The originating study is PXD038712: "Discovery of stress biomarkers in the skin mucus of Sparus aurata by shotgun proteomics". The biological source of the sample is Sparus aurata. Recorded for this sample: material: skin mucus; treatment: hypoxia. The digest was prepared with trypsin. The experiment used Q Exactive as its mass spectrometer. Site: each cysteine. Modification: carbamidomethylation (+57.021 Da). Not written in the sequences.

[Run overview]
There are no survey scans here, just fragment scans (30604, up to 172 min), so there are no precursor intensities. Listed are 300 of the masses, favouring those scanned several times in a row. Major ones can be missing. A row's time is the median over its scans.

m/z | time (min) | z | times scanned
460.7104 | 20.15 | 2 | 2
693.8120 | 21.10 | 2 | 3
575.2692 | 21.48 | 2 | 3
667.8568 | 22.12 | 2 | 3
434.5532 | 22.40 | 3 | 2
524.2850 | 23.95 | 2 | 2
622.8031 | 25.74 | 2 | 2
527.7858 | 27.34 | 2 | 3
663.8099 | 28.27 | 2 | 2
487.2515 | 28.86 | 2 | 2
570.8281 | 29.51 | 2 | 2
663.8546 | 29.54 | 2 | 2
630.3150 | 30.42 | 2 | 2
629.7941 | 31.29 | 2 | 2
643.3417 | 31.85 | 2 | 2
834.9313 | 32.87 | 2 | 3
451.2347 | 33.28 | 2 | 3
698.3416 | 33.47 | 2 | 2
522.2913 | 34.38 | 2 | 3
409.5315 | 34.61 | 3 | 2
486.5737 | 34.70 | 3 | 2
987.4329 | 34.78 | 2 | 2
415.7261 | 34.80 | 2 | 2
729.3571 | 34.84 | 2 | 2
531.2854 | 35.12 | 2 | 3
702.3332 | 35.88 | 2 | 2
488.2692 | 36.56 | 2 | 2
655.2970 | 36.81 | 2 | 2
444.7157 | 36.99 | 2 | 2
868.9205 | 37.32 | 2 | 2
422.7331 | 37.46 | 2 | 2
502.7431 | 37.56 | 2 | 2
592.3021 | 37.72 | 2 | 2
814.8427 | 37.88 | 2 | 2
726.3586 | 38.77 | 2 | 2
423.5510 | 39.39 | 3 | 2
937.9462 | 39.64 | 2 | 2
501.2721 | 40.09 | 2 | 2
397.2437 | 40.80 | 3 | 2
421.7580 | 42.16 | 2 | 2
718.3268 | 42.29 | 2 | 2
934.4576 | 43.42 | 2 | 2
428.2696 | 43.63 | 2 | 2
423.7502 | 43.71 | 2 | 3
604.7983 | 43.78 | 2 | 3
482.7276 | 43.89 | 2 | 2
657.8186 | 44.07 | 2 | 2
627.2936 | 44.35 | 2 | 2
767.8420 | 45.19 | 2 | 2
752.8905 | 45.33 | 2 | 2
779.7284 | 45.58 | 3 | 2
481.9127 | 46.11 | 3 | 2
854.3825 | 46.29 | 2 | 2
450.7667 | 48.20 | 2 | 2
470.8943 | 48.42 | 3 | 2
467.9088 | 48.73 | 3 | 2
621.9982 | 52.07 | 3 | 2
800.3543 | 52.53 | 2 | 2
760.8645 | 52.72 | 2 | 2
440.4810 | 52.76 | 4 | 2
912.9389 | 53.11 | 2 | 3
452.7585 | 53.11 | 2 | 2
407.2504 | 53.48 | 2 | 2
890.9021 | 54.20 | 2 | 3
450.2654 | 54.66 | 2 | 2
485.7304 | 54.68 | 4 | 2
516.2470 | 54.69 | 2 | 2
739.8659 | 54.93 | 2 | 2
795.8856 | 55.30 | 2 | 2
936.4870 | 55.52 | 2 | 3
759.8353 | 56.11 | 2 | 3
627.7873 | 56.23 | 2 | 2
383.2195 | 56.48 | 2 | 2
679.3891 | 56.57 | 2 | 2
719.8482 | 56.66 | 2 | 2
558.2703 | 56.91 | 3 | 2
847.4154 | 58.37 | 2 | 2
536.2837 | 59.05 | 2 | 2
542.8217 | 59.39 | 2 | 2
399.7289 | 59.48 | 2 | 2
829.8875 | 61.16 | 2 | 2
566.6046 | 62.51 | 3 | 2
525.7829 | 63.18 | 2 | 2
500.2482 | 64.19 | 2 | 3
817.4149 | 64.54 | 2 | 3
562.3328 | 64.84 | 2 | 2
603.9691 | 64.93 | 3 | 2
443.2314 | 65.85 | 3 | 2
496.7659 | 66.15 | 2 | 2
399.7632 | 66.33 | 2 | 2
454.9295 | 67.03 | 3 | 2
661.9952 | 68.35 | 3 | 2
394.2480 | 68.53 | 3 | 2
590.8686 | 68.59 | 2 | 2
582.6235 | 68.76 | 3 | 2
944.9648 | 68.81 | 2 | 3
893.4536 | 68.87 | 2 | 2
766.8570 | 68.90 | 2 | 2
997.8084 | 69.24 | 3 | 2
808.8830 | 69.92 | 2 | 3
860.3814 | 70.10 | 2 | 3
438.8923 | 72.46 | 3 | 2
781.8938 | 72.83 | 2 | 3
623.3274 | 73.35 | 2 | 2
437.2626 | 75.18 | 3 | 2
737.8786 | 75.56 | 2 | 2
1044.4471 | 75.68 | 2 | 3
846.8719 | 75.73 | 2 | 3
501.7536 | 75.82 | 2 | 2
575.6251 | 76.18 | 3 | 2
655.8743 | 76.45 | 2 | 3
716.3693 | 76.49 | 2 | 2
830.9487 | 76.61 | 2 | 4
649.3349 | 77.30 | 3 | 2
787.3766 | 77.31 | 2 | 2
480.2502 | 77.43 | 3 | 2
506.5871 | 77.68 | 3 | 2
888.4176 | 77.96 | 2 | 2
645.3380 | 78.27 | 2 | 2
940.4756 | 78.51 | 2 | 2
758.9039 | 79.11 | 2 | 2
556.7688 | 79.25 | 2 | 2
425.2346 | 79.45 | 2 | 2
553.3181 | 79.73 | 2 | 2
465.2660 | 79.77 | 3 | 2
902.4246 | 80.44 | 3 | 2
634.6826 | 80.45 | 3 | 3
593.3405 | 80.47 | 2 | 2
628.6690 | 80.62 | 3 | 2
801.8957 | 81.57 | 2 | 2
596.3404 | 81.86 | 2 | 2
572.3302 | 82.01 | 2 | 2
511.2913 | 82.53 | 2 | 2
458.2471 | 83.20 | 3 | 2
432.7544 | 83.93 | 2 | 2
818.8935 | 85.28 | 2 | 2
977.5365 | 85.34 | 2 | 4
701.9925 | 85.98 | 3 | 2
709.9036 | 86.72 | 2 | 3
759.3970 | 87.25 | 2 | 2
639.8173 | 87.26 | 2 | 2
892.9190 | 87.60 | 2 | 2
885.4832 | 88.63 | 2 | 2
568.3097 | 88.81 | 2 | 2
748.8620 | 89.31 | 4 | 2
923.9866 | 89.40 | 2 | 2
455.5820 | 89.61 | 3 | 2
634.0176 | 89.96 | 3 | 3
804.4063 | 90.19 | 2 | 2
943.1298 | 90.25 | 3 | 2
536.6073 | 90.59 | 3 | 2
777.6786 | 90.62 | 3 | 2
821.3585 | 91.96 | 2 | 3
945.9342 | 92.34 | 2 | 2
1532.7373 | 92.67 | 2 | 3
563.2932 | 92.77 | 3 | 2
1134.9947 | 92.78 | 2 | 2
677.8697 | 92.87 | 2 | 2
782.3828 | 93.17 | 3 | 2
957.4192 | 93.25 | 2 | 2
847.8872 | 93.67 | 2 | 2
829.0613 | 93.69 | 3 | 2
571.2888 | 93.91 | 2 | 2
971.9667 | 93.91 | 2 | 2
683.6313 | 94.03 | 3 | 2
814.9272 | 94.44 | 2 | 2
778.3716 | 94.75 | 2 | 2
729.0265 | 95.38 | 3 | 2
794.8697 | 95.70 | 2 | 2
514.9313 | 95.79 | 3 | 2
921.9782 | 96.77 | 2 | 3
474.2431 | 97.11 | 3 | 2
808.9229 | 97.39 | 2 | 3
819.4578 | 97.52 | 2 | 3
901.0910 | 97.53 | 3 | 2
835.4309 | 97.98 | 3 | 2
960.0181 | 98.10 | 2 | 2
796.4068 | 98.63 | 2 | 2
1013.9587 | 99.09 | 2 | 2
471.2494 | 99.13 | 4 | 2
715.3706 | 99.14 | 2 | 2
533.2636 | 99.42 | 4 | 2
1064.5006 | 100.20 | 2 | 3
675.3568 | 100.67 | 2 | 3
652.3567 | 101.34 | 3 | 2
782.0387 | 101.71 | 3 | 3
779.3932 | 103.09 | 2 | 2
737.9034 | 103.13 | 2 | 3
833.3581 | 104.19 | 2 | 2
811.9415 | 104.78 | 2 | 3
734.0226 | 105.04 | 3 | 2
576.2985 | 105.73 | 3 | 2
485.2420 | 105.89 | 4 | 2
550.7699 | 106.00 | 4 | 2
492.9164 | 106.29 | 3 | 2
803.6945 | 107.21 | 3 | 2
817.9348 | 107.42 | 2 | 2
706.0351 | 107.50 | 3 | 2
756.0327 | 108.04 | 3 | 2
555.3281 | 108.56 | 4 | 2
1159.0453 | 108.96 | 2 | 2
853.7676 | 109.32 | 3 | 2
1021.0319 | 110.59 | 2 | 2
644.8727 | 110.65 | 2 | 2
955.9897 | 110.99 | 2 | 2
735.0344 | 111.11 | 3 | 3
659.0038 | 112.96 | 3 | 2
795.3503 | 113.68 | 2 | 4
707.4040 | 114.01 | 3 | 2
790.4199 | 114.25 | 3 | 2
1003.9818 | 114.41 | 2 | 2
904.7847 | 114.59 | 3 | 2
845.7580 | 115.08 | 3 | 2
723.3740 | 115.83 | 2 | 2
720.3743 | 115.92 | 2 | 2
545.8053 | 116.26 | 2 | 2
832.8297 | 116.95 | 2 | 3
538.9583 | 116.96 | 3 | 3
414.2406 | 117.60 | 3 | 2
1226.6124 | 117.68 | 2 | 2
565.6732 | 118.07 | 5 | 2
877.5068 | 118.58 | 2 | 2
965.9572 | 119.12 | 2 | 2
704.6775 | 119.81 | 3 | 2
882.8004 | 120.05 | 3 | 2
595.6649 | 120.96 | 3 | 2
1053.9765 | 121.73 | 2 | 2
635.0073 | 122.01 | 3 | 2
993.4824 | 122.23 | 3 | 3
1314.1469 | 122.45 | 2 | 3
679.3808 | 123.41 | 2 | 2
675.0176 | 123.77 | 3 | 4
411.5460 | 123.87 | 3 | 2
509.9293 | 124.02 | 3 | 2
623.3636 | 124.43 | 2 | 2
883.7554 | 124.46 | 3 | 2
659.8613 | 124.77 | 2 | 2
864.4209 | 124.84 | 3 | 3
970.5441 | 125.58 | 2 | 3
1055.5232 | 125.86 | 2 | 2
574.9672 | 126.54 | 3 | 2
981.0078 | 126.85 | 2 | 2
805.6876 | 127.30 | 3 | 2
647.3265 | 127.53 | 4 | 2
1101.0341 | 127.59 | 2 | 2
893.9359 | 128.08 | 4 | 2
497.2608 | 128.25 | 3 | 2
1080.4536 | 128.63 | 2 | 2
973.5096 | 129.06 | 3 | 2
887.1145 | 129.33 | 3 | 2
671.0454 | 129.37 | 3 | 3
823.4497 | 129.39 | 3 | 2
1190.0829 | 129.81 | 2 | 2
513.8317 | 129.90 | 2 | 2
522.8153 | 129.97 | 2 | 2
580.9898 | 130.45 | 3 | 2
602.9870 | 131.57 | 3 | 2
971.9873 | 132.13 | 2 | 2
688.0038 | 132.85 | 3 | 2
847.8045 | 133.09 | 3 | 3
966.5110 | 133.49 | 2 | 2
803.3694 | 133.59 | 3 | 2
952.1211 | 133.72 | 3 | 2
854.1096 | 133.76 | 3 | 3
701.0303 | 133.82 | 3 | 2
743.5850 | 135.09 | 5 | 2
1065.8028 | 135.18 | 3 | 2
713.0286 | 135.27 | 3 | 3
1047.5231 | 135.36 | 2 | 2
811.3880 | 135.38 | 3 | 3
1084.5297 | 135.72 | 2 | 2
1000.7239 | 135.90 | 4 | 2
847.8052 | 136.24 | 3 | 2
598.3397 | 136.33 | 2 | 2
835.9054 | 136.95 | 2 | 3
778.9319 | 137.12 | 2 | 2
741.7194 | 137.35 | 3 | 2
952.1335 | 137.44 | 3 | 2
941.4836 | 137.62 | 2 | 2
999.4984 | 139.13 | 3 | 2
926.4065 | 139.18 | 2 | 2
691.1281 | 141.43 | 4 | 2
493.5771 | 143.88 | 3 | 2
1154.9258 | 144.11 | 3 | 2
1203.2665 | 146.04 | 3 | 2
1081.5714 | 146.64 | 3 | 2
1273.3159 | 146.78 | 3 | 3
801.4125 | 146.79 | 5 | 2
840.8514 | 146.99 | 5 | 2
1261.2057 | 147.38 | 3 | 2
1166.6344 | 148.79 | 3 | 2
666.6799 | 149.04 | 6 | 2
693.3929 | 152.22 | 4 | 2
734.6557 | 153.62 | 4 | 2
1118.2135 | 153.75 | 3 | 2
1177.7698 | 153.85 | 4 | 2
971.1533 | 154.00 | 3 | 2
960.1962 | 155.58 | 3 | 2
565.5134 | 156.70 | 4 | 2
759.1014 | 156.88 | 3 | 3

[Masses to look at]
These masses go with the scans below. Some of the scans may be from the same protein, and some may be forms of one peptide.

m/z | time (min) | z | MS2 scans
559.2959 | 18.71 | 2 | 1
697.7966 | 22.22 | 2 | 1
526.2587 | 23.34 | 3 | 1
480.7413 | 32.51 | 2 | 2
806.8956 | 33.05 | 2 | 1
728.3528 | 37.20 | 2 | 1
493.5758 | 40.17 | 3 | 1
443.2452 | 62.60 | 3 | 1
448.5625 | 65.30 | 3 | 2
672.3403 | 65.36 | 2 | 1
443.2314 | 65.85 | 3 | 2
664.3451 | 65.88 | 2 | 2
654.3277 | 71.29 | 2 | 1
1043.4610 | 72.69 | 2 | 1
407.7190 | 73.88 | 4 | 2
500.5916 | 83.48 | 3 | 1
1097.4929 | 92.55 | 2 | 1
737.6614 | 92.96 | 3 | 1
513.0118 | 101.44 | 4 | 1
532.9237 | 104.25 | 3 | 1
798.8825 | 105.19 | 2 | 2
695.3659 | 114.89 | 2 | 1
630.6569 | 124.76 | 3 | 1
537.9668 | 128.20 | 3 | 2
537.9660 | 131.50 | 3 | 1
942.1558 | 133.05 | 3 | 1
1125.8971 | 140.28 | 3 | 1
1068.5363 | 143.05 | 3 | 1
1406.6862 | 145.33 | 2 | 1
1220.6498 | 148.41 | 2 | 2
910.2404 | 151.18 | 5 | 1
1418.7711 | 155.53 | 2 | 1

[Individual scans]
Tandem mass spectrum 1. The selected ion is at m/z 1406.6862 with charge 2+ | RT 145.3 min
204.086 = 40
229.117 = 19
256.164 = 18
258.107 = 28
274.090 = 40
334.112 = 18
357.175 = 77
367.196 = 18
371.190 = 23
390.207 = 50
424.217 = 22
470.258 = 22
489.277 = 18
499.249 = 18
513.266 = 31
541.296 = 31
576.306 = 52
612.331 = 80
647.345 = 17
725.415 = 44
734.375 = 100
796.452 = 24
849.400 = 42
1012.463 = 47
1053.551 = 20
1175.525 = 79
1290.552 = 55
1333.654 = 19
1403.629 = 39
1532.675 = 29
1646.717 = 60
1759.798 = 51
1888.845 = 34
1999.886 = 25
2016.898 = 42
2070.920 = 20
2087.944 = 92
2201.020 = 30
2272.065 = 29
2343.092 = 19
Ranked matches:
#1 VEQIAAIAQELNELDYYDSASVNTR (almost certain, 99%)
Source protein: Actinin alpha 4 (ACTN4, A0A671WKF9)
Fragment ions: b2 (229.12), int. IAA (256.16), int. EQ (258.11), b3 (357.18), int. EQI (371.19), y3 (390.21), b4 (470.26), y4 (489.28), b5 (541.30), y5 (576.31), b6 (612.33), y6 (647.35), b7 (725.42), y7 (734.38), b8 (796.45), y8 (849.40), y9 (1012.46), b10 (1053.55), y10 (1175.53), y11 (1290.55), y12 (1403.63), y13 (1532.68), y14 (1646.72), y15 (1759.80), y16 (1888.85), y17-17 (1999.89), y17 (2016.90), y18-17 (2070.92), y18 (2087.94), y19 (2201.02), y20 (2272.07), y21 (2343.09)

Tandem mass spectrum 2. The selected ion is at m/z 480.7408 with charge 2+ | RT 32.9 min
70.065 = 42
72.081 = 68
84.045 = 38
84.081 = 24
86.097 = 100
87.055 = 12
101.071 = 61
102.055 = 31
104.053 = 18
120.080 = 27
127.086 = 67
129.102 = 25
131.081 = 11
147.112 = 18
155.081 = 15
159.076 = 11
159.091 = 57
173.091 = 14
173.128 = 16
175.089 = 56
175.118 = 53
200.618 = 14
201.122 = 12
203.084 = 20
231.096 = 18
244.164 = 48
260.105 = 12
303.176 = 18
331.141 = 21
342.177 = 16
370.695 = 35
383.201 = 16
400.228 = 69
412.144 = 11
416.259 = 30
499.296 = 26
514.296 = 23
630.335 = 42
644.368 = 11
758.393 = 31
Ranked matches:
#1 AMQMVPQR (almost certain, 99%)
Source protein: Actinin alpha 4 (ACTN4, A0A671WKF9)
Fragment ions: immonium P (70.07), immonium V (72.08), immonium Q-17 (84.05), immonium Q (101.07), immonium M (104.05), a2 (175.09), y1 (175.12), b2 (203.08), y2 (303.18), b3 (331.14), y3-17 (383.20), y3 (400.23), y4 (499.30), y5 (630.34), y6 (758.39)

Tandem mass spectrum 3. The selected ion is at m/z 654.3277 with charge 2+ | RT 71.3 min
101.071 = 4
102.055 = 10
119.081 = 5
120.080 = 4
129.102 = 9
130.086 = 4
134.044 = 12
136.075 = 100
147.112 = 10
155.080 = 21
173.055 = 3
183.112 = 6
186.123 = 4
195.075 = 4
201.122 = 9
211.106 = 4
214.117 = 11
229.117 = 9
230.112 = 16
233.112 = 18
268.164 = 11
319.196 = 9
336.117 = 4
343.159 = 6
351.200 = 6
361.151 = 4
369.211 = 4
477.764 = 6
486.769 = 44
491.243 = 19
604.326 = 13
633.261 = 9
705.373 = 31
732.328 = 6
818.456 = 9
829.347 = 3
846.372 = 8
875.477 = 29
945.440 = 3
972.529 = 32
Ranked matches:
#1 GDYPGLTIGDTAK (almost certain, 99%)
Source protein: High mobility group box 1b (hmgb1b, A0A671Y0Q5)
Fragment ions: y1-18 (129.10), y1-17 (130.09), immonium Y (136.08), y1 (147.11), int. PG (155.08), b2 (173.06), y2-17 (201.12), int. PGL (268.16), y3 (319.20), b3 (336.12), int. PGLT (369.21), y10-18^2 (477.76), y10^2 (486.77), y5 (491.24), y6 (604.33), y7 (705.37), y8 (818.46), y9 (875.48), y10 (972.53)

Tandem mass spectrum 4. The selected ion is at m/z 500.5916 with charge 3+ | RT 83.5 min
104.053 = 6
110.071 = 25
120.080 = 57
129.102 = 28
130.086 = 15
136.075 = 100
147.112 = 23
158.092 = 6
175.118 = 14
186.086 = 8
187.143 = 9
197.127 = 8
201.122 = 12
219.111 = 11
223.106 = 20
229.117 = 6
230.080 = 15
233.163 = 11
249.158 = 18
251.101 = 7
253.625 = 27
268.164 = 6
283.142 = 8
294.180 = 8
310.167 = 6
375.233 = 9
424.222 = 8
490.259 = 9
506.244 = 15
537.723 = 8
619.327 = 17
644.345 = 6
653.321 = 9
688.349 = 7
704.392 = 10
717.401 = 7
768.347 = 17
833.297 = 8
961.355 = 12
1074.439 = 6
Ranked matches:
#1 HRPDLIDYDSLR (almost certain, 99%)
Source protein: Actinin alpha 4 (ACTN4, A0A671WKF9)
Fragment ions: immonium H (110.07), immonium Y (136.08), y1-17 (158.09), y1 (175.12), int. SL (201.12), int. DL (229.12), b4^2 (253.63), b5^2 (310.17), y3 (375.23), b7^2 (424.22), y4 (490.26), b4 (506.24), b5 (619.33), y5 (653.32), y6 (768.35)

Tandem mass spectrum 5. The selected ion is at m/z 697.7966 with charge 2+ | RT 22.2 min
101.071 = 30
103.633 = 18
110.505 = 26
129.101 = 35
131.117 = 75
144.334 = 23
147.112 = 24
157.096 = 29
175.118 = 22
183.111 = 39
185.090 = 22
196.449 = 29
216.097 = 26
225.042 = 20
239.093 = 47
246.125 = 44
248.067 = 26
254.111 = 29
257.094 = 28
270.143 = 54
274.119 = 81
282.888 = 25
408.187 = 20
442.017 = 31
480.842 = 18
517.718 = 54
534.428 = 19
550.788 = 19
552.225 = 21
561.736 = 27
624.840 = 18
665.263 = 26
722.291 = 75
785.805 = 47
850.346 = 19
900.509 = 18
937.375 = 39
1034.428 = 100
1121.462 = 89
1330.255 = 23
Ranked matches:
#1 ICSPSQGPCCTK (almost certain, 99%)
Source protein: Disintegrin and metalloproteinase domain-containing protein 10 (adam10a, A0A671Y6J8)
Fragment ions: immonium Q (101.07), y1-18 (129.10), y1 (147.11), int. SP-28 (157.10), int. SP (185.09), int. SQ (216.10), a2 (246.13), int. CS (248.07), b2 (274.12), y3 (408.19), y9^2 (517.72), y10-18^2 (552.23), y5 (665.26), y6 (722.29), y7 (850.35), y8 (937.38), y9 (1034.43), y10 (1121.46)

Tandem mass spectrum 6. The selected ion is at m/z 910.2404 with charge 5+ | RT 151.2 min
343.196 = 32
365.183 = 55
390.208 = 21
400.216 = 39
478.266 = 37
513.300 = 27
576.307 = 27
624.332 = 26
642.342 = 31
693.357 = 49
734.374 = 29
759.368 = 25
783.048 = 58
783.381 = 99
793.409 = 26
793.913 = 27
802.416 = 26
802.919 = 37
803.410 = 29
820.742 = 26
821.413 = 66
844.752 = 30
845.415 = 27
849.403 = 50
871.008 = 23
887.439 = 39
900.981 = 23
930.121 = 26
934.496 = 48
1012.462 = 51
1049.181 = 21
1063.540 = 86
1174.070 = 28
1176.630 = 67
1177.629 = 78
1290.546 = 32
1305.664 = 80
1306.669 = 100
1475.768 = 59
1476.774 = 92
Against scan 1, the neutral mass is about 1734.81 Da heavier. Recurring here: that scan's y3, y5, y7, y8, y9 and y11.
Ranked matches:
#1 KHEAFESDLAAHQDRVEQIAAIAQELNELDYYDSASVNTR (highly likely, 90%)
Source protein: Actinin alpha 4 (ACTN4, A0A671WKF9)
Fragment ions: y3 (390.21), y5 (576.31), y7 (734.37), b20^3 (759.37), b21^3 (783.05), b21^3 iso1 (783.38), b22^3 (820.74), y8 (849.40), b25^3 (930.12), y9 (1012.46), b21^2 (1174.07), y11 (1290.55)

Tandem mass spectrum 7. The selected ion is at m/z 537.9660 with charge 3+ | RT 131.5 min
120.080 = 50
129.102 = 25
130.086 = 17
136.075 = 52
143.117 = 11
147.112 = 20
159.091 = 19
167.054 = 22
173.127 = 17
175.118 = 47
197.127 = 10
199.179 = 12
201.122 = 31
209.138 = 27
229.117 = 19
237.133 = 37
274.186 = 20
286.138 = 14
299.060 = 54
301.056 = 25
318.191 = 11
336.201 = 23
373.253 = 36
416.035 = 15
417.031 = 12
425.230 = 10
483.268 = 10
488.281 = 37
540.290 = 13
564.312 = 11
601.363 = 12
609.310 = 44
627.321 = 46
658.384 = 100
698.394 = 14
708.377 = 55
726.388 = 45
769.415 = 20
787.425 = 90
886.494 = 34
Ranked matches:
#1 HVVFGSVVEGLDVVR (almost certain, 99%)
Source protein: Peptidyl-prolyl cis-trans isomerase (LOC115592637, A0A671YJV0)
Fragment ions: immonium F (120.08), y1 (175.12), int. VE-28 (201.12), a2 (209.14), int. VE (229.12), b2 (237.13), y2 (274.19), int. VEG (286.14), b3-18 (318.19), b3 (336.20), y3 (373.25), b4 (483.27), y4 (488.28), b5 (540.29), y5 (601.36), b6-18 (609.31), b6 (627.32), y6 (658.38), a7 (698.39), b7-18 (708.38), b7 (726.39), y7-18 (769.42), y7 (787.43), y8 (886.49)

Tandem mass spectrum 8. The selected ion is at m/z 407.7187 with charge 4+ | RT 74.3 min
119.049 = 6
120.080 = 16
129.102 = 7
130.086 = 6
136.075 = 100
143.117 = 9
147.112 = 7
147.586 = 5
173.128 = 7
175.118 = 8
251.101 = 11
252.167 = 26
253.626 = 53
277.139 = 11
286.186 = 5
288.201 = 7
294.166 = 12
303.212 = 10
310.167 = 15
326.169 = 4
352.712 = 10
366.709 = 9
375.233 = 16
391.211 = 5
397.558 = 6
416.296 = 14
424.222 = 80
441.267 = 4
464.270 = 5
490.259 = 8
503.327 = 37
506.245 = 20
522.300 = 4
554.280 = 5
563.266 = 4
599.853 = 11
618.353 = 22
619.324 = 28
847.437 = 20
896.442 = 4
Relative to scan 4, the neutral mass is about 128.09 Da heavier. Shared peaks include that scan's b4, b4^2, b5, b5^2 and b7^2. Moved by the same mass: that scan's y1 to 303.21 (y2 here), y3 to 503.33 (y4 here), y4 to 618.35 (y5 here), y6 to 896.44 (y7 here).
Ranked matches:
#1 HRPDLIDYDSLRK (almost certain, 99%)
Source protein: Actinin alpha 4 (ACTN4, A0A671WKF9)
Fragment ions: y1-18 (129.10), y1-17 (130.09), immonium Y (136.08), y1 (147.11), b2^2 (147.59), y4^2 (252.17), b4^2 (253.63), b2-17 (277.14), y2-17 (286.19), b2 (294.17), y2 (303.21), b5^2 (310.17), int. PDL (326.17), b6^2 (366.71), y6^2 (391.21), y3 (416.30), b7^2 (424.22), y4 (503.33), b4 (506.25), int. PDLID (554.28), b9^2 (563.27), y5 (618.35), b5 (619.32), b7 (847.44), y7 (896.44)

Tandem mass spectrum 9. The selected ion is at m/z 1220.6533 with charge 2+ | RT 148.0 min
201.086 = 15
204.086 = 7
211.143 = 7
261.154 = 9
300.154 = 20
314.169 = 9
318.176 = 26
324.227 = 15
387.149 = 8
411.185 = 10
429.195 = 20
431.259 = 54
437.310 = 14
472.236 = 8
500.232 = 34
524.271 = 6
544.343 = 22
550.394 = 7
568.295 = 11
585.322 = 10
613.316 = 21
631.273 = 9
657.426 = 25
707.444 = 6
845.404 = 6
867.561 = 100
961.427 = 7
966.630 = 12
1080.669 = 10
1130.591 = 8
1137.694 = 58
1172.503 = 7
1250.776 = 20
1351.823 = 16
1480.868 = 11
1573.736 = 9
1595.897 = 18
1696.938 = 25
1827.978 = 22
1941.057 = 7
Ranked matches:
#1 AELDALMTDETIGNVPILILGNK (almost certain, 99%)
Source protein: small monomeric GTPase (sar1b, A0A671XXS5)
Fragment ions: b2 (201.09), int. PI (211.14), y2 (261.15), int. LDA (300.15), b3 (314.17), y3 (318.18), int. PIL (324.23), b4-18 (411.19), b4 (429.20), y4 (431.26), int. PILI (437.31), a5 (472.24), b5 (500.23), y5 (544.34), int. PILIL (550.39), a6 (585.32), b6 (613.32), y6 (657.43), b8 (845.40), y8 (867.56), y9 (966.63), y10 (1080.67), y11 (1137.69), b11-18 (1172.50), y12 (1250.78), y13 (1351.82), y14 (1480.87), b15 (1573.74), y15 (1595.90), y16 (1696.94), y17 (1827.98), y18 (1941.06)

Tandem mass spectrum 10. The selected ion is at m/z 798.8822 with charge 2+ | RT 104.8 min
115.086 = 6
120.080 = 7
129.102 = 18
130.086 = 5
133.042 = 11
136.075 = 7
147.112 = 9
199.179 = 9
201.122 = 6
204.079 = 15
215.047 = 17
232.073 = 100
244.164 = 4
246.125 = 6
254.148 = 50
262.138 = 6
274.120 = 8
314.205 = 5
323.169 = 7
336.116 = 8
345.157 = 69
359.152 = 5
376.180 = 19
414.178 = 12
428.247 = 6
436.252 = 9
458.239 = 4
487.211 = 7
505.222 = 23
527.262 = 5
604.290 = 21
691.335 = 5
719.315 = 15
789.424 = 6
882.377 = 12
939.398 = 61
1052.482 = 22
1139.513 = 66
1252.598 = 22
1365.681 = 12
Ranked matches:
#1 ACLISLGYDVENDK (almost certain, 99%)
Source protein: Actinin alpha 4 (ACTN4, A0A671WKF9)
Fragment ions: y1-18 (129.10), y1-17 (130.09), immonium C(cam) (133.04), immonium Y (136.08), y1 (147.11), int. IS (201.12), a2 (204.08), b2 (232.07), int. CL-28 (246.13), y2 (262.14), int. CL (274.12), int. LIS (314.21), int. GYD (336.12), b3 (345.16), y3-17 (359.15), y3 (376.18), b4 (458.24), y4-18 (487.21), y4 (505.22), b5-18 (527.26), y5 (604.29), y6 (719.32), y7 (882.38), y8 (939.40), y9 (1052.48), y10 (1139.51), y11 (1252.60), y12 (1365.68)

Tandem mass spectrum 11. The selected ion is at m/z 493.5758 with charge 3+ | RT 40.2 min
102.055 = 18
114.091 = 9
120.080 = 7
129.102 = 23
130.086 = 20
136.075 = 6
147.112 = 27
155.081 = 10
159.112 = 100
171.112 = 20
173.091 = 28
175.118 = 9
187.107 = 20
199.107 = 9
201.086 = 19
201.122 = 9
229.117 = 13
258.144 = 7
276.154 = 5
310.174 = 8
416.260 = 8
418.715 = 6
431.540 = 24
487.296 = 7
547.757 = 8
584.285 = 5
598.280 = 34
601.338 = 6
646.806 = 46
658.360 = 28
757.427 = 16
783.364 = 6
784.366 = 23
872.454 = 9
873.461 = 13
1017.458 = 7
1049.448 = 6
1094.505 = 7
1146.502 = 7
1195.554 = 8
Ranked matches:
#1 SVPTEEARDFAEK (almost certain, 99%)
Source protein: Ras-related protein Rab-25 (RAB25, A0A671W2J7)
Fragment ions: immonium E (102.06), immonium F (120.08), y1-18 (129.10), y1-17 (130.09), y1 (147.11), a2 (159.11), int. PT-28 (171.11), int. EA-28 (173.09), b2 (187.11), int. PT (199.11), int. EA (201.09), y2-18 (258.14), y2 (276.15), y7^2 (418.72), y11^3 (431.54), y9^2 (547.76), y10^2 (598.28), y11^2 (646.81), y9 (1094.51), y10 (1195.55)

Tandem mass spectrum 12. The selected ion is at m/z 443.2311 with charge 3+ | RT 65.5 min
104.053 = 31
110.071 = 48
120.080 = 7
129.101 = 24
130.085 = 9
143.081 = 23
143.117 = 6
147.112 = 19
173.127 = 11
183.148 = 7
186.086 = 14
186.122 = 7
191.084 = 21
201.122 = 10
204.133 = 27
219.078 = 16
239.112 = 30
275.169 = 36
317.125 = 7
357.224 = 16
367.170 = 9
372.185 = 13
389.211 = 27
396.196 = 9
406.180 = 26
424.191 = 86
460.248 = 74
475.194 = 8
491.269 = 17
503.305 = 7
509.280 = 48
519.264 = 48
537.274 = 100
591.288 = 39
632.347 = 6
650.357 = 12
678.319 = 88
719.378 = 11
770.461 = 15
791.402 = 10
Ranked matches:
#1 HTGAGILSMANAGK (almost certain, 99%)
Source protein: Peptidyl-prolyl cis-trans isomerase (LOC115592637, A0A671YJV0)
Fragment ions: immonium M (104.05), immonium H (110.07), y1-18 (129.10), y1-17 (130.09), y1 (147.11), int. LS-28 (173.13), int. AN (186.09), y2-18 (186.12), int. SM-28 (191.08), int. LS (201.12), y2 (204.13), int. SM (219.08), b2 (239.11), y3 (275.17), int. MAN (317.13), b4 (367.17), y4-17 (372.19), y4 (389.21), a5 (396.20), b5-18 (406.18), b5 (424.19), y5 (460.25), a6 (509.28), b6-18 (519.26), b6 (537.27), y6 (591.29), b7-18 (632.35), b7 (650.36), y7 (678.32), b8-18 (719.38), y8 (791.40)

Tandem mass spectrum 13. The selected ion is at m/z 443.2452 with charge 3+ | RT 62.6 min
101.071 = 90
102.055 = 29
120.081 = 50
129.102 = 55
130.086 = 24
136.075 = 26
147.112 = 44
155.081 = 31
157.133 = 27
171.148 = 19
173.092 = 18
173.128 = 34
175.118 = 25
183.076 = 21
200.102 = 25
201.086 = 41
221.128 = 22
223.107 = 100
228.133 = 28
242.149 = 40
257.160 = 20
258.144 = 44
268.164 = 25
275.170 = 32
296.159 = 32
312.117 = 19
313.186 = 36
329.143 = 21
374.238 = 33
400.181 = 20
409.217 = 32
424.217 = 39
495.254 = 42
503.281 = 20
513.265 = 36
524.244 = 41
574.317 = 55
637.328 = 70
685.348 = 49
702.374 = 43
Ranked matches:
#1 EAIQAIQAEVQK (almost certain, 99%)
Source protein: Actinin alpha 4 (ACTN4, A0A671WKF9)
Fragment ions: immonium Q (101.07), a1 (102.06), y1-18 (129.10), y1-17 (130.09), y1 (147.11), a2 (173.09), b2-18 (183.08), int. QA (200.10), b2 (201.09), int. VQ (228.13), int. IQ (242.15), y2-18 (257.16), y2-17 (258.14), y2 (275.17), b3-18 (296.16), int. AIQ (313.19), int. QAE (329.14), y3 (374.24), b4-18 (424.22), b5-18 (495.25), y4 (503.28), b5 (513.27), y5 (574.32), y6-17 (685.35), y6 (702.37)

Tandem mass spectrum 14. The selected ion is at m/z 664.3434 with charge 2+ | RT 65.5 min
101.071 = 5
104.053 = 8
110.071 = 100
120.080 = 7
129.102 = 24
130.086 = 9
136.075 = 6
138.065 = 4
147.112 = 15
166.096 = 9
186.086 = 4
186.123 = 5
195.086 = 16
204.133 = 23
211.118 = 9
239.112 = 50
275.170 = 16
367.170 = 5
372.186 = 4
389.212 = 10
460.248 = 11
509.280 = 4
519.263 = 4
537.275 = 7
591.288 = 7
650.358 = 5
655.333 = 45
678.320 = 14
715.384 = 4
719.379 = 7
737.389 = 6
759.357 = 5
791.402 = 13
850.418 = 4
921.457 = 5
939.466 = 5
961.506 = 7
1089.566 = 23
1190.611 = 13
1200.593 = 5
Same neutral mass as scan 12, at another charge and at about the same time. The peaks in common include scan 12's y1, y2, y3, y4, y5, y6, y7 and y8.
Ranked matches:
#1 HTGAGILSMANAGK (almost certain, 99%)
Source protein: Peptidyl-prolyl cis-trans isomerase (LOC115592637, A0A671YJV0)
Fragment ions: immonium M (104.05), immonium H (110.07), y1-18 (129.10), y1-17 (130.09), y1 (147.11), int. AN (186.09), y2-18 (186.12), y2 (204.13), a2 (211.12), b2 (239.11), y3 (275.17), b4 (367.17), y4-17 (372.19), y4 (389.21), y5 (460.25), a6 (509.28), b6-18 (519.26), b6 (537.28), y6 (591.29), b7 (650.36), prec-18^2 (655.33), y7 (678.32), b8-18 (719.38), b8 (737.39), y8 (791.40), b9-18 (850.42), b10-18 (921.46), b10 (939.47), y10 (961.51), y12 (1089.57), y13 (1190.61)

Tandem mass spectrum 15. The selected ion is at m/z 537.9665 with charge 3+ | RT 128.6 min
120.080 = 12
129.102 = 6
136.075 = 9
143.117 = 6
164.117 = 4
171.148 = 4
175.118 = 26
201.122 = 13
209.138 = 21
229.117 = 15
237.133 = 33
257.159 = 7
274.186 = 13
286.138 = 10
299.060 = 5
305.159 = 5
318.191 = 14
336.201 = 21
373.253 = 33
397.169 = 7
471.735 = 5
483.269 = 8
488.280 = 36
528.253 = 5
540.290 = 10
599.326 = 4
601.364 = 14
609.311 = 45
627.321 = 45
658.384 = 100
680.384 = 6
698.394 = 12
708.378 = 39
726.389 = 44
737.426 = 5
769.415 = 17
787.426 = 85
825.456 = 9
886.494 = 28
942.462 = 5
The same precursor as scan 7, but 3 min earlier. Recurring here: that scan's y1, y2, y3, y4, y5, y6, y7 and y8.
Ranked matches:
#1 HVVFGSVVEGLDVVR (almost certain, 99%)
Source protein: Peptidyl-prolyl cis-trans isomerase (LOC115592637, A0A671YJV0)
Fragment ions: immonium F (120.08), y1 (175.12), int. VE-28 (201.12), a2 (209.14), int. VE (229.12), b2 (237.13), y2-17 (257.16), y2 (274.19), int. VEG (286.14), b6-18^2 (305.16), b3-18 (318.19), b3 (336.20), y3 (373.25), b4 (483.27), y4 (488.28), b5 (540.29), a6 (599.33), y5 (601.36), b6-18 (609.31), b6 (627.32), y6 (658.38), a7 (698.39), b7-18 (708.38), b7 (726.39), y7-18 (769.42), y7 (787.43), b8 (825.46), y8 (886.49)

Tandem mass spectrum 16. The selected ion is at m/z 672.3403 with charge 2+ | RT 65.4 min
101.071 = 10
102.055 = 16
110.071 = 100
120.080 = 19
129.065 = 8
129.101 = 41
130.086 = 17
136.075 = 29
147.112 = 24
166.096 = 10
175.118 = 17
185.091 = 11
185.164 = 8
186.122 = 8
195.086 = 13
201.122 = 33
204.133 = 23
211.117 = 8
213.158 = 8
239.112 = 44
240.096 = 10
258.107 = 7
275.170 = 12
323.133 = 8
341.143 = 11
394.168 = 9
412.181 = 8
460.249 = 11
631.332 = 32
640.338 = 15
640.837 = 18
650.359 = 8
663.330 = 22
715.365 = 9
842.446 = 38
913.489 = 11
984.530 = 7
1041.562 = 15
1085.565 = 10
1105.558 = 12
Against scan 14, the neutral mass is about 15.99 Da heavier. Recurring here: scan 14's b2, b7, y1, y2, y3 and y5. Shifted by that mass: scan 14's y12 to 1105.56.
Ranked matches:
#1 HTGAGILSM(ox)ANAGK (highly likely, 90%)
Source protein: Peptidyl-prolyl cis-trans isomerase (LOC115592637, A0A671YJV0)
Fragment ions: immonium H (110.07), y1-18 (129.10), y1-17 (130.09), y1 (147.11), y2-18 (186.12), y2 (204.13), a2 (211.12), b2 (239.11), y3 (275.17), y5 (460.25), prec-64^2 (640.34), prec-64^2 iso1 (640.84), b7 (650.36), prec-18^2 (663.33), y12-64 (1041.56), y12 (1105.56)

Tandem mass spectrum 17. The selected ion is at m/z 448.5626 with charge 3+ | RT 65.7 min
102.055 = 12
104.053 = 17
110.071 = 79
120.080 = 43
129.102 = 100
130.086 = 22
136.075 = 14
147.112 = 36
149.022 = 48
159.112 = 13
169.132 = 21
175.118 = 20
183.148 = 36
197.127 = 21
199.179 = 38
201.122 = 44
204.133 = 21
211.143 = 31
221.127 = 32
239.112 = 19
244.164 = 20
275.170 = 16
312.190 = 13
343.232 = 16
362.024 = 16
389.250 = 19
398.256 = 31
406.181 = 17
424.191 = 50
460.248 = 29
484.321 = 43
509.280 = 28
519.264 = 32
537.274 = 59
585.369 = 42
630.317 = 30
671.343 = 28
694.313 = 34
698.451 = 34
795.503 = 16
The same neutral mass as scan 16, at another charge and at about the same time. Shared peaks include scan 16's b2, y1, y2, y3 and y5.
Ranked matches:
#1 HTGAGILSM(ox)ANAGK (almost certain, 99%)
Source protein: Peptidyl-prolyl cis-trans isomerase (LOC115592637, A0A671YJV0)
Fragment ions: immonium M (104.05), immonium H (110.07), y1-18 (129.10), y1-17 (130.09), y1 (147.11), y2 (204.13), b2 (239.11), y3 (275.17), b5-18 (406.18), b5 (424.19), y5 (460.25), a6 (509.28), b6-18 (519.26), b6 (537.27), y7-64 (630.32), y7 (694.31)

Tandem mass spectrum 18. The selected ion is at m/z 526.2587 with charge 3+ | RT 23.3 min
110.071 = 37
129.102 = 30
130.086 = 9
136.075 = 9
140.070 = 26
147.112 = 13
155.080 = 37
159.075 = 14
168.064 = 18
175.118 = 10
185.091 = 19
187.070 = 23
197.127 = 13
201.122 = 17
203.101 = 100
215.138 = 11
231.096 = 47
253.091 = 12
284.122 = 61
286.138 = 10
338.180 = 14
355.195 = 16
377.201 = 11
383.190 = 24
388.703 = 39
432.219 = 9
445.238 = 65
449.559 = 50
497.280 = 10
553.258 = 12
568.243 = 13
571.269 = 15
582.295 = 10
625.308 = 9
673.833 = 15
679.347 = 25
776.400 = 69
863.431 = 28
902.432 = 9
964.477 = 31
Ranked matches:
#1 TEPGEVTSPPHPSNK (almost certain, 99%)
Source protein: Heterogeneous nuclear ribonucleoprotein C (LOC115572462, A0A671WNG3)
Fragment ions: immonium H (110.07), y1-18 (129.10), y1-17 (130.09), y1 (147.11), int. PG (155.08), int. GE-28 (159.08), int. SP (185.09), int. GE (187.07), int. VT (201.12), a2 (203.10), b2 (231.10), int. EPG (284.12), int. GEV (286.14), int. PGEV (383.19), y7^2 (388.70), y8^2 (432.22), y4 (445.24), y13^3 (449.56), int. PGEVTS (571.27), y5 (582.30), y12^2 (625.31), y13^2 (673.83), y6 (679.35), y7 (776.40), y8 (863.43), y9 (964.48)

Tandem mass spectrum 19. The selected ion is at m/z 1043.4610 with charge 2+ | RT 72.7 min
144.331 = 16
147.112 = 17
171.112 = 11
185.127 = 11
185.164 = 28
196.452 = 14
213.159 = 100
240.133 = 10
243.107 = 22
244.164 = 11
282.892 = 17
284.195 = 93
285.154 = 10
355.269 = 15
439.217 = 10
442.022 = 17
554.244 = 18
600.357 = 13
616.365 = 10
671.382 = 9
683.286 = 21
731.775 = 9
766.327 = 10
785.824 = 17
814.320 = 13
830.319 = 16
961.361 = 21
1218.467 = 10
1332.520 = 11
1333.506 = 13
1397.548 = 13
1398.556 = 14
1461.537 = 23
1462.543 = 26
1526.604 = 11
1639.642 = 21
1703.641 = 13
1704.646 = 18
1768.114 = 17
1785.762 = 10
Ranked matches:
#1 VLAVNQENEQMM(ox)EDYEK (about even, 60%)
#2 VLAVNQENEQM(ox)MEDYEK (about even, 40%)
The peaks do not settle the modification site.
Source protein: Actinin alpha 4 (ACTN4, A0A671WKF9)
Fragment ions (top candidate): y1 (147.11), int. AV (171.11), int. LA (185.13), a2 (185.16), b2 (213.16), int. NQ (243.11), b3 (284.20), int. AVN (285.15), y3 (439.22), y4 (554.24), y5 (683.29), y6 (830.32), y7 (961.36), y9 (1218.47), y11-64 (1397.55), y11-64 iso1 (1398.56), y11 (1461.54), y11 iso1 (1462.54), y13-64 (1639.64), y13 (1703.64), y13 iso1 (1704.65)

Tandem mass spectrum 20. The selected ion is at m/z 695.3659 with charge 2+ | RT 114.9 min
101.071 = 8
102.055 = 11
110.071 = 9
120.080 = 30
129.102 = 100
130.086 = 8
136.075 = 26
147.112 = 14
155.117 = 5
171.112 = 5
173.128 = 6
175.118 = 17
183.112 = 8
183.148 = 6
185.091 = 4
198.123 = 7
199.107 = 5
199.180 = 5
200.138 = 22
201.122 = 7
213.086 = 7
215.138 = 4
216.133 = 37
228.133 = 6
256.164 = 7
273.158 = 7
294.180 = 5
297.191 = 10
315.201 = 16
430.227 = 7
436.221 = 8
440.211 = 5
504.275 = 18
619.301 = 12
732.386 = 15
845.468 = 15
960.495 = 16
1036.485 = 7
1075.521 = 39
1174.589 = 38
Ranked matches:
#1 SKVDDLLDSLER (almost certain, 99%)
Source protein: Heterogeneous nuclear ribonucleoprotein C (LOC115572462, A0A671WNG3)
Fragment ions: immonium E (102.06), int. SL-28 (173.13), y1 (175.12), int. SL-18 (183.11), b2-18 (198.12), b2-17 (199.11), int. SL (201.12), b2 (216.13), b3-18 (297.19), b3 (315.20), b4 (430.23), y4 (504.28), y5 (619.30), y6 (732.39), y7 (845.47), y8 (960.50), y9 (1075.52), y10 (1174.59)

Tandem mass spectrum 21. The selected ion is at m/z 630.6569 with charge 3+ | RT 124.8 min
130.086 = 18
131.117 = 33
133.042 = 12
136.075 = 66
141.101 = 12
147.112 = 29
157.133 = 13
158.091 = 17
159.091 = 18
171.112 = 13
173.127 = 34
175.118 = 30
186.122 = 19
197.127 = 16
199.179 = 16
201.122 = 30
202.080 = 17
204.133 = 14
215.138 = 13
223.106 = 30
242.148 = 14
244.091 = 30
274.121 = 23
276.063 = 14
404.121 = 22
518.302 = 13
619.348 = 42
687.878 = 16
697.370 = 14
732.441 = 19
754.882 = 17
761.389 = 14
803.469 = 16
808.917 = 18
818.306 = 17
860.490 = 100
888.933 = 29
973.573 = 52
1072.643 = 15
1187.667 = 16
Ranked matches:
#1 ICDQWDVLGALTQSRK (almost certain, 99%)
Source protein: Actinin alpha 4 (ACTN4, A0A671WKF9)
Fragment ions: y1-17 (130.09), immonium C(cam) (133.04), y1 (147.11), immonium W (159.09), int. LG (171.11), int. LT-18 (197.13), int. LT (215.14), int. LGA (242.15), int. DQ (244.09), b2 (274.12), int. CD (276.06), int. CDQ (404.12), y4 (518.30), y5 (619.35), y7 (803.47), y14^2 (808.92), b6 (818.31), y8 (860.49), y15^2 (888.93), y9 (973.57), y10 (1072.64), y11 (1187.67)

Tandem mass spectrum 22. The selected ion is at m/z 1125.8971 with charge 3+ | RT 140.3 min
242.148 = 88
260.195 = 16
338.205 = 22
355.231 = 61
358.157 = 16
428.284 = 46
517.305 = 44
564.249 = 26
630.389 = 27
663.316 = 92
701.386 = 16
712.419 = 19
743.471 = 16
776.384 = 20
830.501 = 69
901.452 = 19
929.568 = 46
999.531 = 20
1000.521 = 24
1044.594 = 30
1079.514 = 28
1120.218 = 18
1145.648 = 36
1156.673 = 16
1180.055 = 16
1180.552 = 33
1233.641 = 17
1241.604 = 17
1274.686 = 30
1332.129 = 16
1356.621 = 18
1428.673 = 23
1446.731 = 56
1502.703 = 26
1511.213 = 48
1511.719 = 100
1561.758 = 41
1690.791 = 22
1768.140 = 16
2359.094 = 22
Ranked matches:
#1 QLLPGGQSHVPLSDQQEDGDETDVSLITGALR (highly likely, 90%)
Source protein: 2-(3-amino-3-carboxypropyl)histidine synthase subunit 2 (dph2, A0A671TTZ1)
Fragment ions: b2 (242.15), b3-17 (338.21), b3 (355.23), y5 (517.31), int. PGGQSH (564.25), y6 (630.39), y7 (743.47), y8 (830.50), b9-17 (901.45), y9 (929.57), b10-18 (999.53), b10-17 (1000.52), y10 (1044.59), prec-17^3 (1120.22), y11 (1145.65), y22^2 (1180.06), y22^2 iso1 (1180.55), y12 (1274.69), y14 (1446.73), y29-17^2 (1502.70), y29^2 (1511.21), y29^2 iso1 (1511.72), y15 (1561.76), y16 (1690.79), y22 (2359.09)

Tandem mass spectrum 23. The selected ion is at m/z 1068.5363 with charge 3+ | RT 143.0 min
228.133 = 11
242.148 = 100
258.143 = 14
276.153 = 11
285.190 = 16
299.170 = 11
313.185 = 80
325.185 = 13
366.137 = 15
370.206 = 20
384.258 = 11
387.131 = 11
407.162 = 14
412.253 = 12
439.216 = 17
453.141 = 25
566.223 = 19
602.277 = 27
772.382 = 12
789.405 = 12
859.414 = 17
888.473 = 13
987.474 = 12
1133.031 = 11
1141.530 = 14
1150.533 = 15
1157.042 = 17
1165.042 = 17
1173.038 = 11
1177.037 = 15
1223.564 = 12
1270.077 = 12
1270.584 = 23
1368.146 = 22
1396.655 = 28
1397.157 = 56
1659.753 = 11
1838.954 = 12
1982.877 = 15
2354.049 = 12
Ranked matches:
#1 AVAAVGPVSVAIDAGHESFQFYQSGIYYEK (highly likely, 90%)
Source protein: Cathepsin L (CTSL, A0A2R2YUM7)
Fragment ions: int. AVG (228.13), b3 (242.15), y2-18 (258.14), y2 (276.15), a4 (285.19), int. AAVG (299.17), b4 (313.19), int. AVGP (325.19), a5 (384.26), b5 (412.25), y3 (439.22), y4 (602.28), y6 (772.38), y7 (859.41), y8 (987.47), y9 (1150.53), y20^2 (1177.04), y22^2 (1270.08), y22^2 iso1 (1270.58), y24^2 (1368.15), y25^2 (1396.66), y25^2 iso1 (1397.16), y13 (1659.75), y16 (1982.88)

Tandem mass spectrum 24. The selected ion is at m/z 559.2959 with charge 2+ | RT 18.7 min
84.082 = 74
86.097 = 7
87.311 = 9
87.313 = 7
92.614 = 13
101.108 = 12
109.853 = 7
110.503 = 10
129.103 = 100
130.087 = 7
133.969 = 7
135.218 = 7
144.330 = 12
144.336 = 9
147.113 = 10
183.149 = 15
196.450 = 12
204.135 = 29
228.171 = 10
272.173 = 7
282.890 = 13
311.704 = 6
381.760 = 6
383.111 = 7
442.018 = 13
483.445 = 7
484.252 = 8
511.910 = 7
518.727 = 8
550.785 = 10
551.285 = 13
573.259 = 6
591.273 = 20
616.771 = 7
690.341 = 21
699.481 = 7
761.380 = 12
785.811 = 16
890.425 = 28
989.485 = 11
Ranked matches:
#1 KVEAVGSQDGK (almost certain, 99%)
Source protein: Peptidyl-prolyl cis-trans isomerase (LOC115592637, A0A671YJV0)
Fragment ions: immonium K-17 (84.08), a1 (101.11), y1-18 (129.10), y1-17 (130.09), y1 (147.11), y2 (204.14), b2 (228.17), prec-17^2 (550.79), prec-17^2 iso1 (551.29), y6-18 (573.26), y6 (591.27), y7 (690.34), y8 (761.38), y9 (890.43), y10 (989.49)

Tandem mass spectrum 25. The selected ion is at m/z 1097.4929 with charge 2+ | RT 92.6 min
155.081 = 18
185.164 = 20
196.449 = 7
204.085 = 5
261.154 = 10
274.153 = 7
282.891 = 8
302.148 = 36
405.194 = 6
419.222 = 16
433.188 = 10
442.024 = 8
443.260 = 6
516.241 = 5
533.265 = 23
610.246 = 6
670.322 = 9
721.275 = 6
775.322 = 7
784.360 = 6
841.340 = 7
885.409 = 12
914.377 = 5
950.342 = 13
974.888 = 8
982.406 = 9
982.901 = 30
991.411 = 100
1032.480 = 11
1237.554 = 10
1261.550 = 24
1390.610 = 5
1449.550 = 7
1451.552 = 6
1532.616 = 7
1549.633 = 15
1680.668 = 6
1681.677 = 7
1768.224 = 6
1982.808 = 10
Ranked matches:
#1 VIPGFMCQGGDFTNHNGTGGK (almost certain, 99%)
Source protein: Peptidyl-prolyl cis-trans isomerase (LOC115592637, A0A671YJV0)
Fragment ions: int. PG (155.08), a2 (185.16), y3 (261.15), int. PGF (302.15), y5 (419.22), int. PGFM (433.19), y6-17 (516.24), y6 (533.27), y7 (670.32), int. PGFMCQ (721.28), y15^2 (775.32), y8 (784.36), y9 (885.41), y17^2 (914.38), y19-18^2 (982.41), y19-17^2 (982.90), y19^2 (991.41), y10 (1032.48), y13 (1261.55), y15-17 (1532.62), y15 (1549.63), y16 (1680.67), y16 iso1 (1681.68)

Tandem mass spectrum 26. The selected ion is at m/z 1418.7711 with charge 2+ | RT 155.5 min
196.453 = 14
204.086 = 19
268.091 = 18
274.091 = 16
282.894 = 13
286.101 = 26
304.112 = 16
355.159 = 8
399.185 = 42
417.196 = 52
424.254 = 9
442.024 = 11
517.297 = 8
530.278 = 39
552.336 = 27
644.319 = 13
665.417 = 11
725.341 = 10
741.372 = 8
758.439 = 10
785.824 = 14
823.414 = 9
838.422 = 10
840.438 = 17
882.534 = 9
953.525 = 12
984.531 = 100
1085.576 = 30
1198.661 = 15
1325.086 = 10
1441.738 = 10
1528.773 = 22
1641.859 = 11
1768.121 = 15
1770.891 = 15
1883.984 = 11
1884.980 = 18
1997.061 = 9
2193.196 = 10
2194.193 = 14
Ranked matches:
#1 (ac)-SSSLLNPVLLEISNELTPEQLEQIK (highly likely, 90%)
Source protein: Fas (tnfrsf6)-associated via death domain (fadd, A0A671UHS6)
Fragment ions: b3-18 (286.10), b3 (304.11), int. PEQ (355.16), b4-18 (399.19), b4 (417.20), int. LNPV (424.25), y4 (517.30), b5 (530.28), int. PVLLE (552.34), b6 (644.32), int. PVLLEI (665.42), int. PEQLEQ (725.34), b7 (741.37), y6 (758.44), b8-17 (823.41), b8 (840.44), b9 (953.53), y8 (984.53), y9 (1085.58), y10 (1198.66), y12 (1441.74), y13 (1528.77), y14 (1641.86), y15 (1770.89), y16 (1883.98), y16 iso1 (1884.98), y17 (1997.06), y19 (2193.20), y19 iso1 (2194.19)

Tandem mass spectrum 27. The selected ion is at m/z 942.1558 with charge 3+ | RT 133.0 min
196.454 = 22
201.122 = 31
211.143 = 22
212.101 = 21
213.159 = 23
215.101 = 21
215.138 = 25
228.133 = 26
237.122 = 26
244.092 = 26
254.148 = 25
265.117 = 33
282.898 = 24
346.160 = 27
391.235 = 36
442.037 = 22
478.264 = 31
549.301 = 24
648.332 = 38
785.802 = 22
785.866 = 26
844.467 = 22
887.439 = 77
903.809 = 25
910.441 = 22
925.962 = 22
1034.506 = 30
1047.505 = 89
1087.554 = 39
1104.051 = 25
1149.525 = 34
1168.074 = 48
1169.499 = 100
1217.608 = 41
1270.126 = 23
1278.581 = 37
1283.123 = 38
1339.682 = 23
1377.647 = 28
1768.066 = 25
Ranked matches:
#1 DVADEVTRPRPVGEETVQDIQVMLK (highly likely, 90%)
Source protein: DNA replication licensing factor MCM5 (MCM5, A0A671YLI5)
Fragment ions: b2 (215.10), int. PVG (254.15), y3 (391.24), y24^3 (903.81), b17^2 (925.96), b19^2 (1047.51), b20^2 (1104.05), b21^2 (1168.07), b22^2 (1217.61), b23^2 (1283.12), b24^2 (1339.68)

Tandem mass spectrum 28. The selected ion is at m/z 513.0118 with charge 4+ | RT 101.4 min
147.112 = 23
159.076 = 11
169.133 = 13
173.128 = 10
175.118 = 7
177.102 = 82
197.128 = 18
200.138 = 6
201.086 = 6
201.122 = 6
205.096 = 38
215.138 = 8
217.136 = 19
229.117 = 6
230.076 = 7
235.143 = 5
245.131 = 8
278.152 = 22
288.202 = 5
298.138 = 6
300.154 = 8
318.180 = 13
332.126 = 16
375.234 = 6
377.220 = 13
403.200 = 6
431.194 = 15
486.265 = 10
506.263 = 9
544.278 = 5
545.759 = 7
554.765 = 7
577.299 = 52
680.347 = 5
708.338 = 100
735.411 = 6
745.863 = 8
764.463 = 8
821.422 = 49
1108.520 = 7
Ranked matches:
#1 KAGTQIDNIEEDFRDGLK (highly likely, 90%)
Source protein: Actinin alpha 4 (ACTN4, A0A671WKF9)
Fragment ions: y1 (147.11), b2 (200.14), b5 (486.27), y9-18^2 (545.76), y9^2 (554.77), y6 (735.41), y9 (1108.52)

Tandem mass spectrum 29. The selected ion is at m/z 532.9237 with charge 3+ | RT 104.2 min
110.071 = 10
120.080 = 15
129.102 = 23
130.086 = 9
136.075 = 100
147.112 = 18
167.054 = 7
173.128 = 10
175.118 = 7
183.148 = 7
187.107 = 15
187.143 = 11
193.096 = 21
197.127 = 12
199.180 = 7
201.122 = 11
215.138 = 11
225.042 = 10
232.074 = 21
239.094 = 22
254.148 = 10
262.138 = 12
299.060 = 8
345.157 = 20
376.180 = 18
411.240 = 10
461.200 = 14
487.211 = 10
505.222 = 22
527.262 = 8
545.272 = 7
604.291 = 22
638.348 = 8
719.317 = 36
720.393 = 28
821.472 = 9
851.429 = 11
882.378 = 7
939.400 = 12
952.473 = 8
Same neutral mass as scan 10, at another charge. Recurring here: scan 10's y1, y2, y3, y4, y5, y6, y7 and y8.
Ranked matches:
#1 ACLISLGYDVENDK (almost certain, 99%)
Source protein: Actinin alpha 4 (ACTN4, A0A671WKF9)
Fragment ions: y1-18 (129.10), y1-17 (130.09), immonium Y (136.08), y1 (147.11), int. IS-28 (173.13), int. IS (201.12), b2 (232.07), y2 (262.14), b3 (345.16), y3 (376.18), y8-18^2 (461.20), y4-18 (487.21), y4 (505.22), b5-18 (527.26), b5 (545.27), y5 (604.29), y6 (719.32), y7 (882.38), y8 (939.40)

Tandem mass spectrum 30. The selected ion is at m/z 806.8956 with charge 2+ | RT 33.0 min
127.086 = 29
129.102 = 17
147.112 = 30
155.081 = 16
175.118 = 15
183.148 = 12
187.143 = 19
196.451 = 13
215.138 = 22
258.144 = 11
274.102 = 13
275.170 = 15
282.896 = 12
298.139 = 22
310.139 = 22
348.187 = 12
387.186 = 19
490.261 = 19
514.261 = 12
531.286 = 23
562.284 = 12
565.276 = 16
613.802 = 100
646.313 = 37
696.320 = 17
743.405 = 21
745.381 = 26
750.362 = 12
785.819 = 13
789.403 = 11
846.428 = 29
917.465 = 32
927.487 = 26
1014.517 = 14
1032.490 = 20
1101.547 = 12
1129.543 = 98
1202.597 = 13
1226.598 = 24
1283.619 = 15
Ranked matches:
#1 LTDGPPDATVDQQQK (almost certain, 99%)
Source protein: Advillin (AVIL, A0A671YD41)
Fragment ions: int. GP-28 (127.09), y1-18 (129.10), y1 (147.11), int. GP (155.08), a2 (187.14), b2 (215.14), y2-17 (258.14), int. TDG (274.10), y2 (275.17), int. PPD (310.14), b4 (387.19), y4-17 (514.26), y4 (531.29), y10^2 (565.28), y11^2 (613.80), y5 (646.31), b7 (696.32), y6 (745.38), y7 (846.43), y8 (917.47), y9 (1032.49), y10 (1129.54), y11 (1226.60), y12 (1283.62)

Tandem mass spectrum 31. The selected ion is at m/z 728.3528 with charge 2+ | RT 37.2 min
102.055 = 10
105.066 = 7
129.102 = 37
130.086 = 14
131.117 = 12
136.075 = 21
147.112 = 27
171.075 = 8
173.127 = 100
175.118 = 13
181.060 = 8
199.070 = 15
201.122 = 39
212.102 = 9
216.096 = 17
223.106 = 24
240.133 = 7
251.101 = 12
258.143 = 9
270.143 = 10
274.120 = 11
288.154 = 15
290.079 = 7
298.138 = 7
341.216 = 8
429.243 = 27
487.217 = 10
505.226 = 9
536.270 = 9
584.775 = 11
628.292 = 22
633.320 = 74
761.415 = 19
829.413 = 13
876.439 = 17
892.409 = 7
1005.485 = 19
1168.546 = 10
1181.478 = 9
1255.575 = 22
Ranked matches:
#1 SLSYEDKPPYEK (almost certain, 99%)
Source protein: non-specific serine/threonine protein kinase (VRK1, A0A671XG79)
Fragment ions: immonium E (102.06), y1-18 (129.10), y1-17 (130.09), immonium Y (136.08), y1 (147.11), a2 (173.13), b2 (201.12), int. SY-28 (223.11), int. SY (251.10), y2-18 (258.14), b3-18 (270.14), b3 (288.15), int. PPYE (487.22), y4 (536.27), y9^2 (584.78), y10^2 (628.29), y5 (633.32), y6 (761.42), y7 (876.44), y8 (1005.49), y9 (1168.55), y10 (1255.58)

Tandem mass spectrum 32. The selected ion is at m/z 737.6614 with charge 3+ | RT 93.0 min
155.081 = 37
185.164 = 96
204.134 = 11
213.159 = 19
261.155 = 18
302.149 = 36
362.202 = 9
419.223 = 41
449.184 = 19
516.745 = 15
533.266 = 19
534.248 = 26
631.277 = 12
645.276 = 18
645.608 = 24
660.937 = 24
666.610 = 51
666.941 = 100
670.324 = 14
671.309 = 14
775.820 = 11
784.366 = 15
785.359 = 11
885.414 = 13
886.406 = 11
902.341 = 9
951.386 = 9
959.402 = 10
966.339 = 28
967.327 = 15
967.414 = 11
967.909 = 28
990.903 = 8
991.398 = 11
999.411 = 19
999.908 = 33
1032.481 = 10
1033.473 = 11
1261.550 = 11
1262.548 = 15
Compared with scan 25, this peptide measures about 16.99 Da heavier. The peaks in common include that scan's y3, y5, y6, y7, y8, y9, y10 and y13. Moved by the same mass, divided by the ion's charge: that scan's y19^2 to 999.91.
Ranked matches:
#1 VIPGFM(ox)CQ(deam)GGDFTNHNGTGGK (about even, 55%)
#2 VIPGFM(ox)CQGGDFTNHNGTGGK via the M+1 peak (about even, 40%)
Deamidation and a 13C precursor both add about 1 Da.
Source protein: Peptidyl-prolyl cis-trans isomerase (LOC115592637, A0A671YJV0)
Fragment ions (top candidate): int. PG (155.08), a2 (185.16), y2 (204.13), b2 (213.16), y3 (261.16), int. PGF (302.15), y4 (362.20), y5 (419.22), int. PGFM(ox) (449.18), y10^2 (516.75), y6 (533.27), y13^2 (631.28), y19^3 (666.94), y7 (670.32), y15^2 (775.82), y8 (784.37), y9 (885.41), b8-64 (886.41), y19-64^2 (967.91), y19-18^2 (990.90), y19-17^2 (991.40), y19^2 (999.91), y10 (1032.48), y13 (1261.55), b12-64 (1262.55)

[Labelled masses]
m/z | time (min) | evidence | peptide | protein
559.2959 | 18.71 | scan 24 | KVEAVGSQDGK | Peptidyl-prolyl cis-trans isomerase (A0A671YJV0)
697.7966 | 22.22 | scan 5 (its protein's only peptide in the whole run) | ICSPSQGPCCTK | adam10a (rests on one peptide)
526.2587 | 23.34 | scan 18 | TEPGEVTSPPHPSNK | Heterogeneous nuclear ribonucleoprotein C (A0A671WNG3)
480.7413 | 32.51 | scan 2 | AMQMVPQR | ACTN4
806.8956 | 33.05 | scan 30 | LTDGPPDATVDQQQK | AVIL
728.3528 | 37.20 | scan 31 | SLSYEDKPPYEK | VRK1
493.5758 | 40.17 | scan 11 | SVPTEEARDFAEK | RAB25
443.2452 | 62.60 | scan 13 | EAIQAIQAEVQK | ACTN4
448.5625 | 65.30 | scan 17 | HTGAGILSM(ox)ANAGK | Peptidyl-prolyl cis-trans isomerase (A0A671YJV0)
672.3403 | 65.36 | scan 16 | HTGAGILSM(ox)ANAGK | Peptidyl-prolyl cis-trans isomerase (A0A671YJV0)
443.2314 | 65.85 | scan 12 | HTGAGILSMANAGK | Peptidyl-prolyl cis-trans isomerase (A0A671YJV0)
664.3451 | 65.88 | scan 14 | HTGAGILSMANAGK | Peptidyl-prolyl cis-trans isomerase (A0A671YJV0)
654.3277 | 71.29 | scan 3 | GDYPGLTIGDTAK | hmgb1b
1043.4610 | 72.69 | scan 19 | VLAVNQENEQMM(ox)EDYEK (site uncertain) | ACTN4
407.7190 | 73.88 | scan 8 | HRPDLIDYDSLRK | ACTN4
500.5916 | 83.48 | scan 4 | HRPDLIDYDSLR | ACTN4
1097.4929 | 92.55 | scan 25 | VIPGFMCQGGDFTNHNGTGGK | Peptidyl-prolyl cis-trans isomerase (A0A671YJV0)
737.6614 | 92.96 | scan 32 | VIPGFM(ox)CQ(deam)GGDFTNHNGTGGK (uncertain) | Peptidyl-prolyl cis-trans isomerase (A0A671YJV0)
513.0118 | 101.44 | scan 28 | KAGTQIDNIEEDFRDGLK | ACTN4
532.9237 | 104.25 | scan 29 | ACLISLGYDVENDK | ACTN4
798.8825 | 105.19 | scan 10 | ACLISLGYDVENDK | ACTN4
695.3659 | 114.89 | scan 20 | SKVDDLLDSLER | Heterogeneous nuclear ribonucleoprotein C (A0A671WNG3)
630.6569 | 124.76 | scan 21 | ICDQWDVLGALTQSRK | ACTN4
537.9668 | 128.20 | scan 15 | HVVFGSVVEGLDVVR | Peptidyl-prolyl cis-trans isomerase (A0A671YJV0)
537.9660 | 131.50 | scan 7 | HVVFGSVVEGLDVVR | Peptidyl-prolyl cis-trans isomerase (A0A671YJV0)
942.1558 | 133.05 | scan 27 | DVADEVTRPRPVGEETVQDIQVMLK | MCM5
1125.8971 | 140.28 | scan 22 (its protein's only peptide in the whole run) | QLLPGGQSHVPLSDQQEDGDETDVSLITGALR | dph2 (rests on one peptide)
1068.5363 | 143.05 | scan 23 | AVAAVGPVSVAIDAGHESFQFYQSGIYYEK | CTSL
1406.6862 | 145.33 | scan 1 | VEQIAAIAQELNELDYYDSASVNTR | ACTN4
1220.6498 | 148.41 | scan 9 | AELDALMTDETIGNVPILILGNK | sar1b
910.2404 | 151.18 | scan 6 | KHEAFESDLAAHQDRVEQIAAIAQELNELDYYDSASVNTR | ACTN4
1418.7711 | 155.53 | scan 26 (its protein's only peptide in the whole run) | (ac)-SSSLLNPVLLEISNELTPEQLEQIK | fadd (rests on one peptide)

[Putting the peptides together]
- Scans 1, 2, 4, 6, 8, 10, 13, 19, 21, 28 and 29: 10 peptides of Actinin alpha 4 (ACTN4, A0A671WKF9). These scans cover residues 34-51, 173-185, 252-268, 423-462, 466-481, 553-564, 594-601 and 760-773 of its 814 residues.
- Scans 7, 12, 14, 15, 16, 17, 24, 25 and 32: 4 peptides of Peptidyl-prolyl cis-trans isomerase (LOC115592637, A0A671YJV0). These scans cover residues 65-85, 101-114 and 135-160 of its 173 residues.
- Scans 18 and 20: 2 peptides of Heterogeneous nuclear ribonucleoprotein C (LOC115572462, A0A671WNG3). These scans cover residues 207-218 and 233-247 of its 327 residues.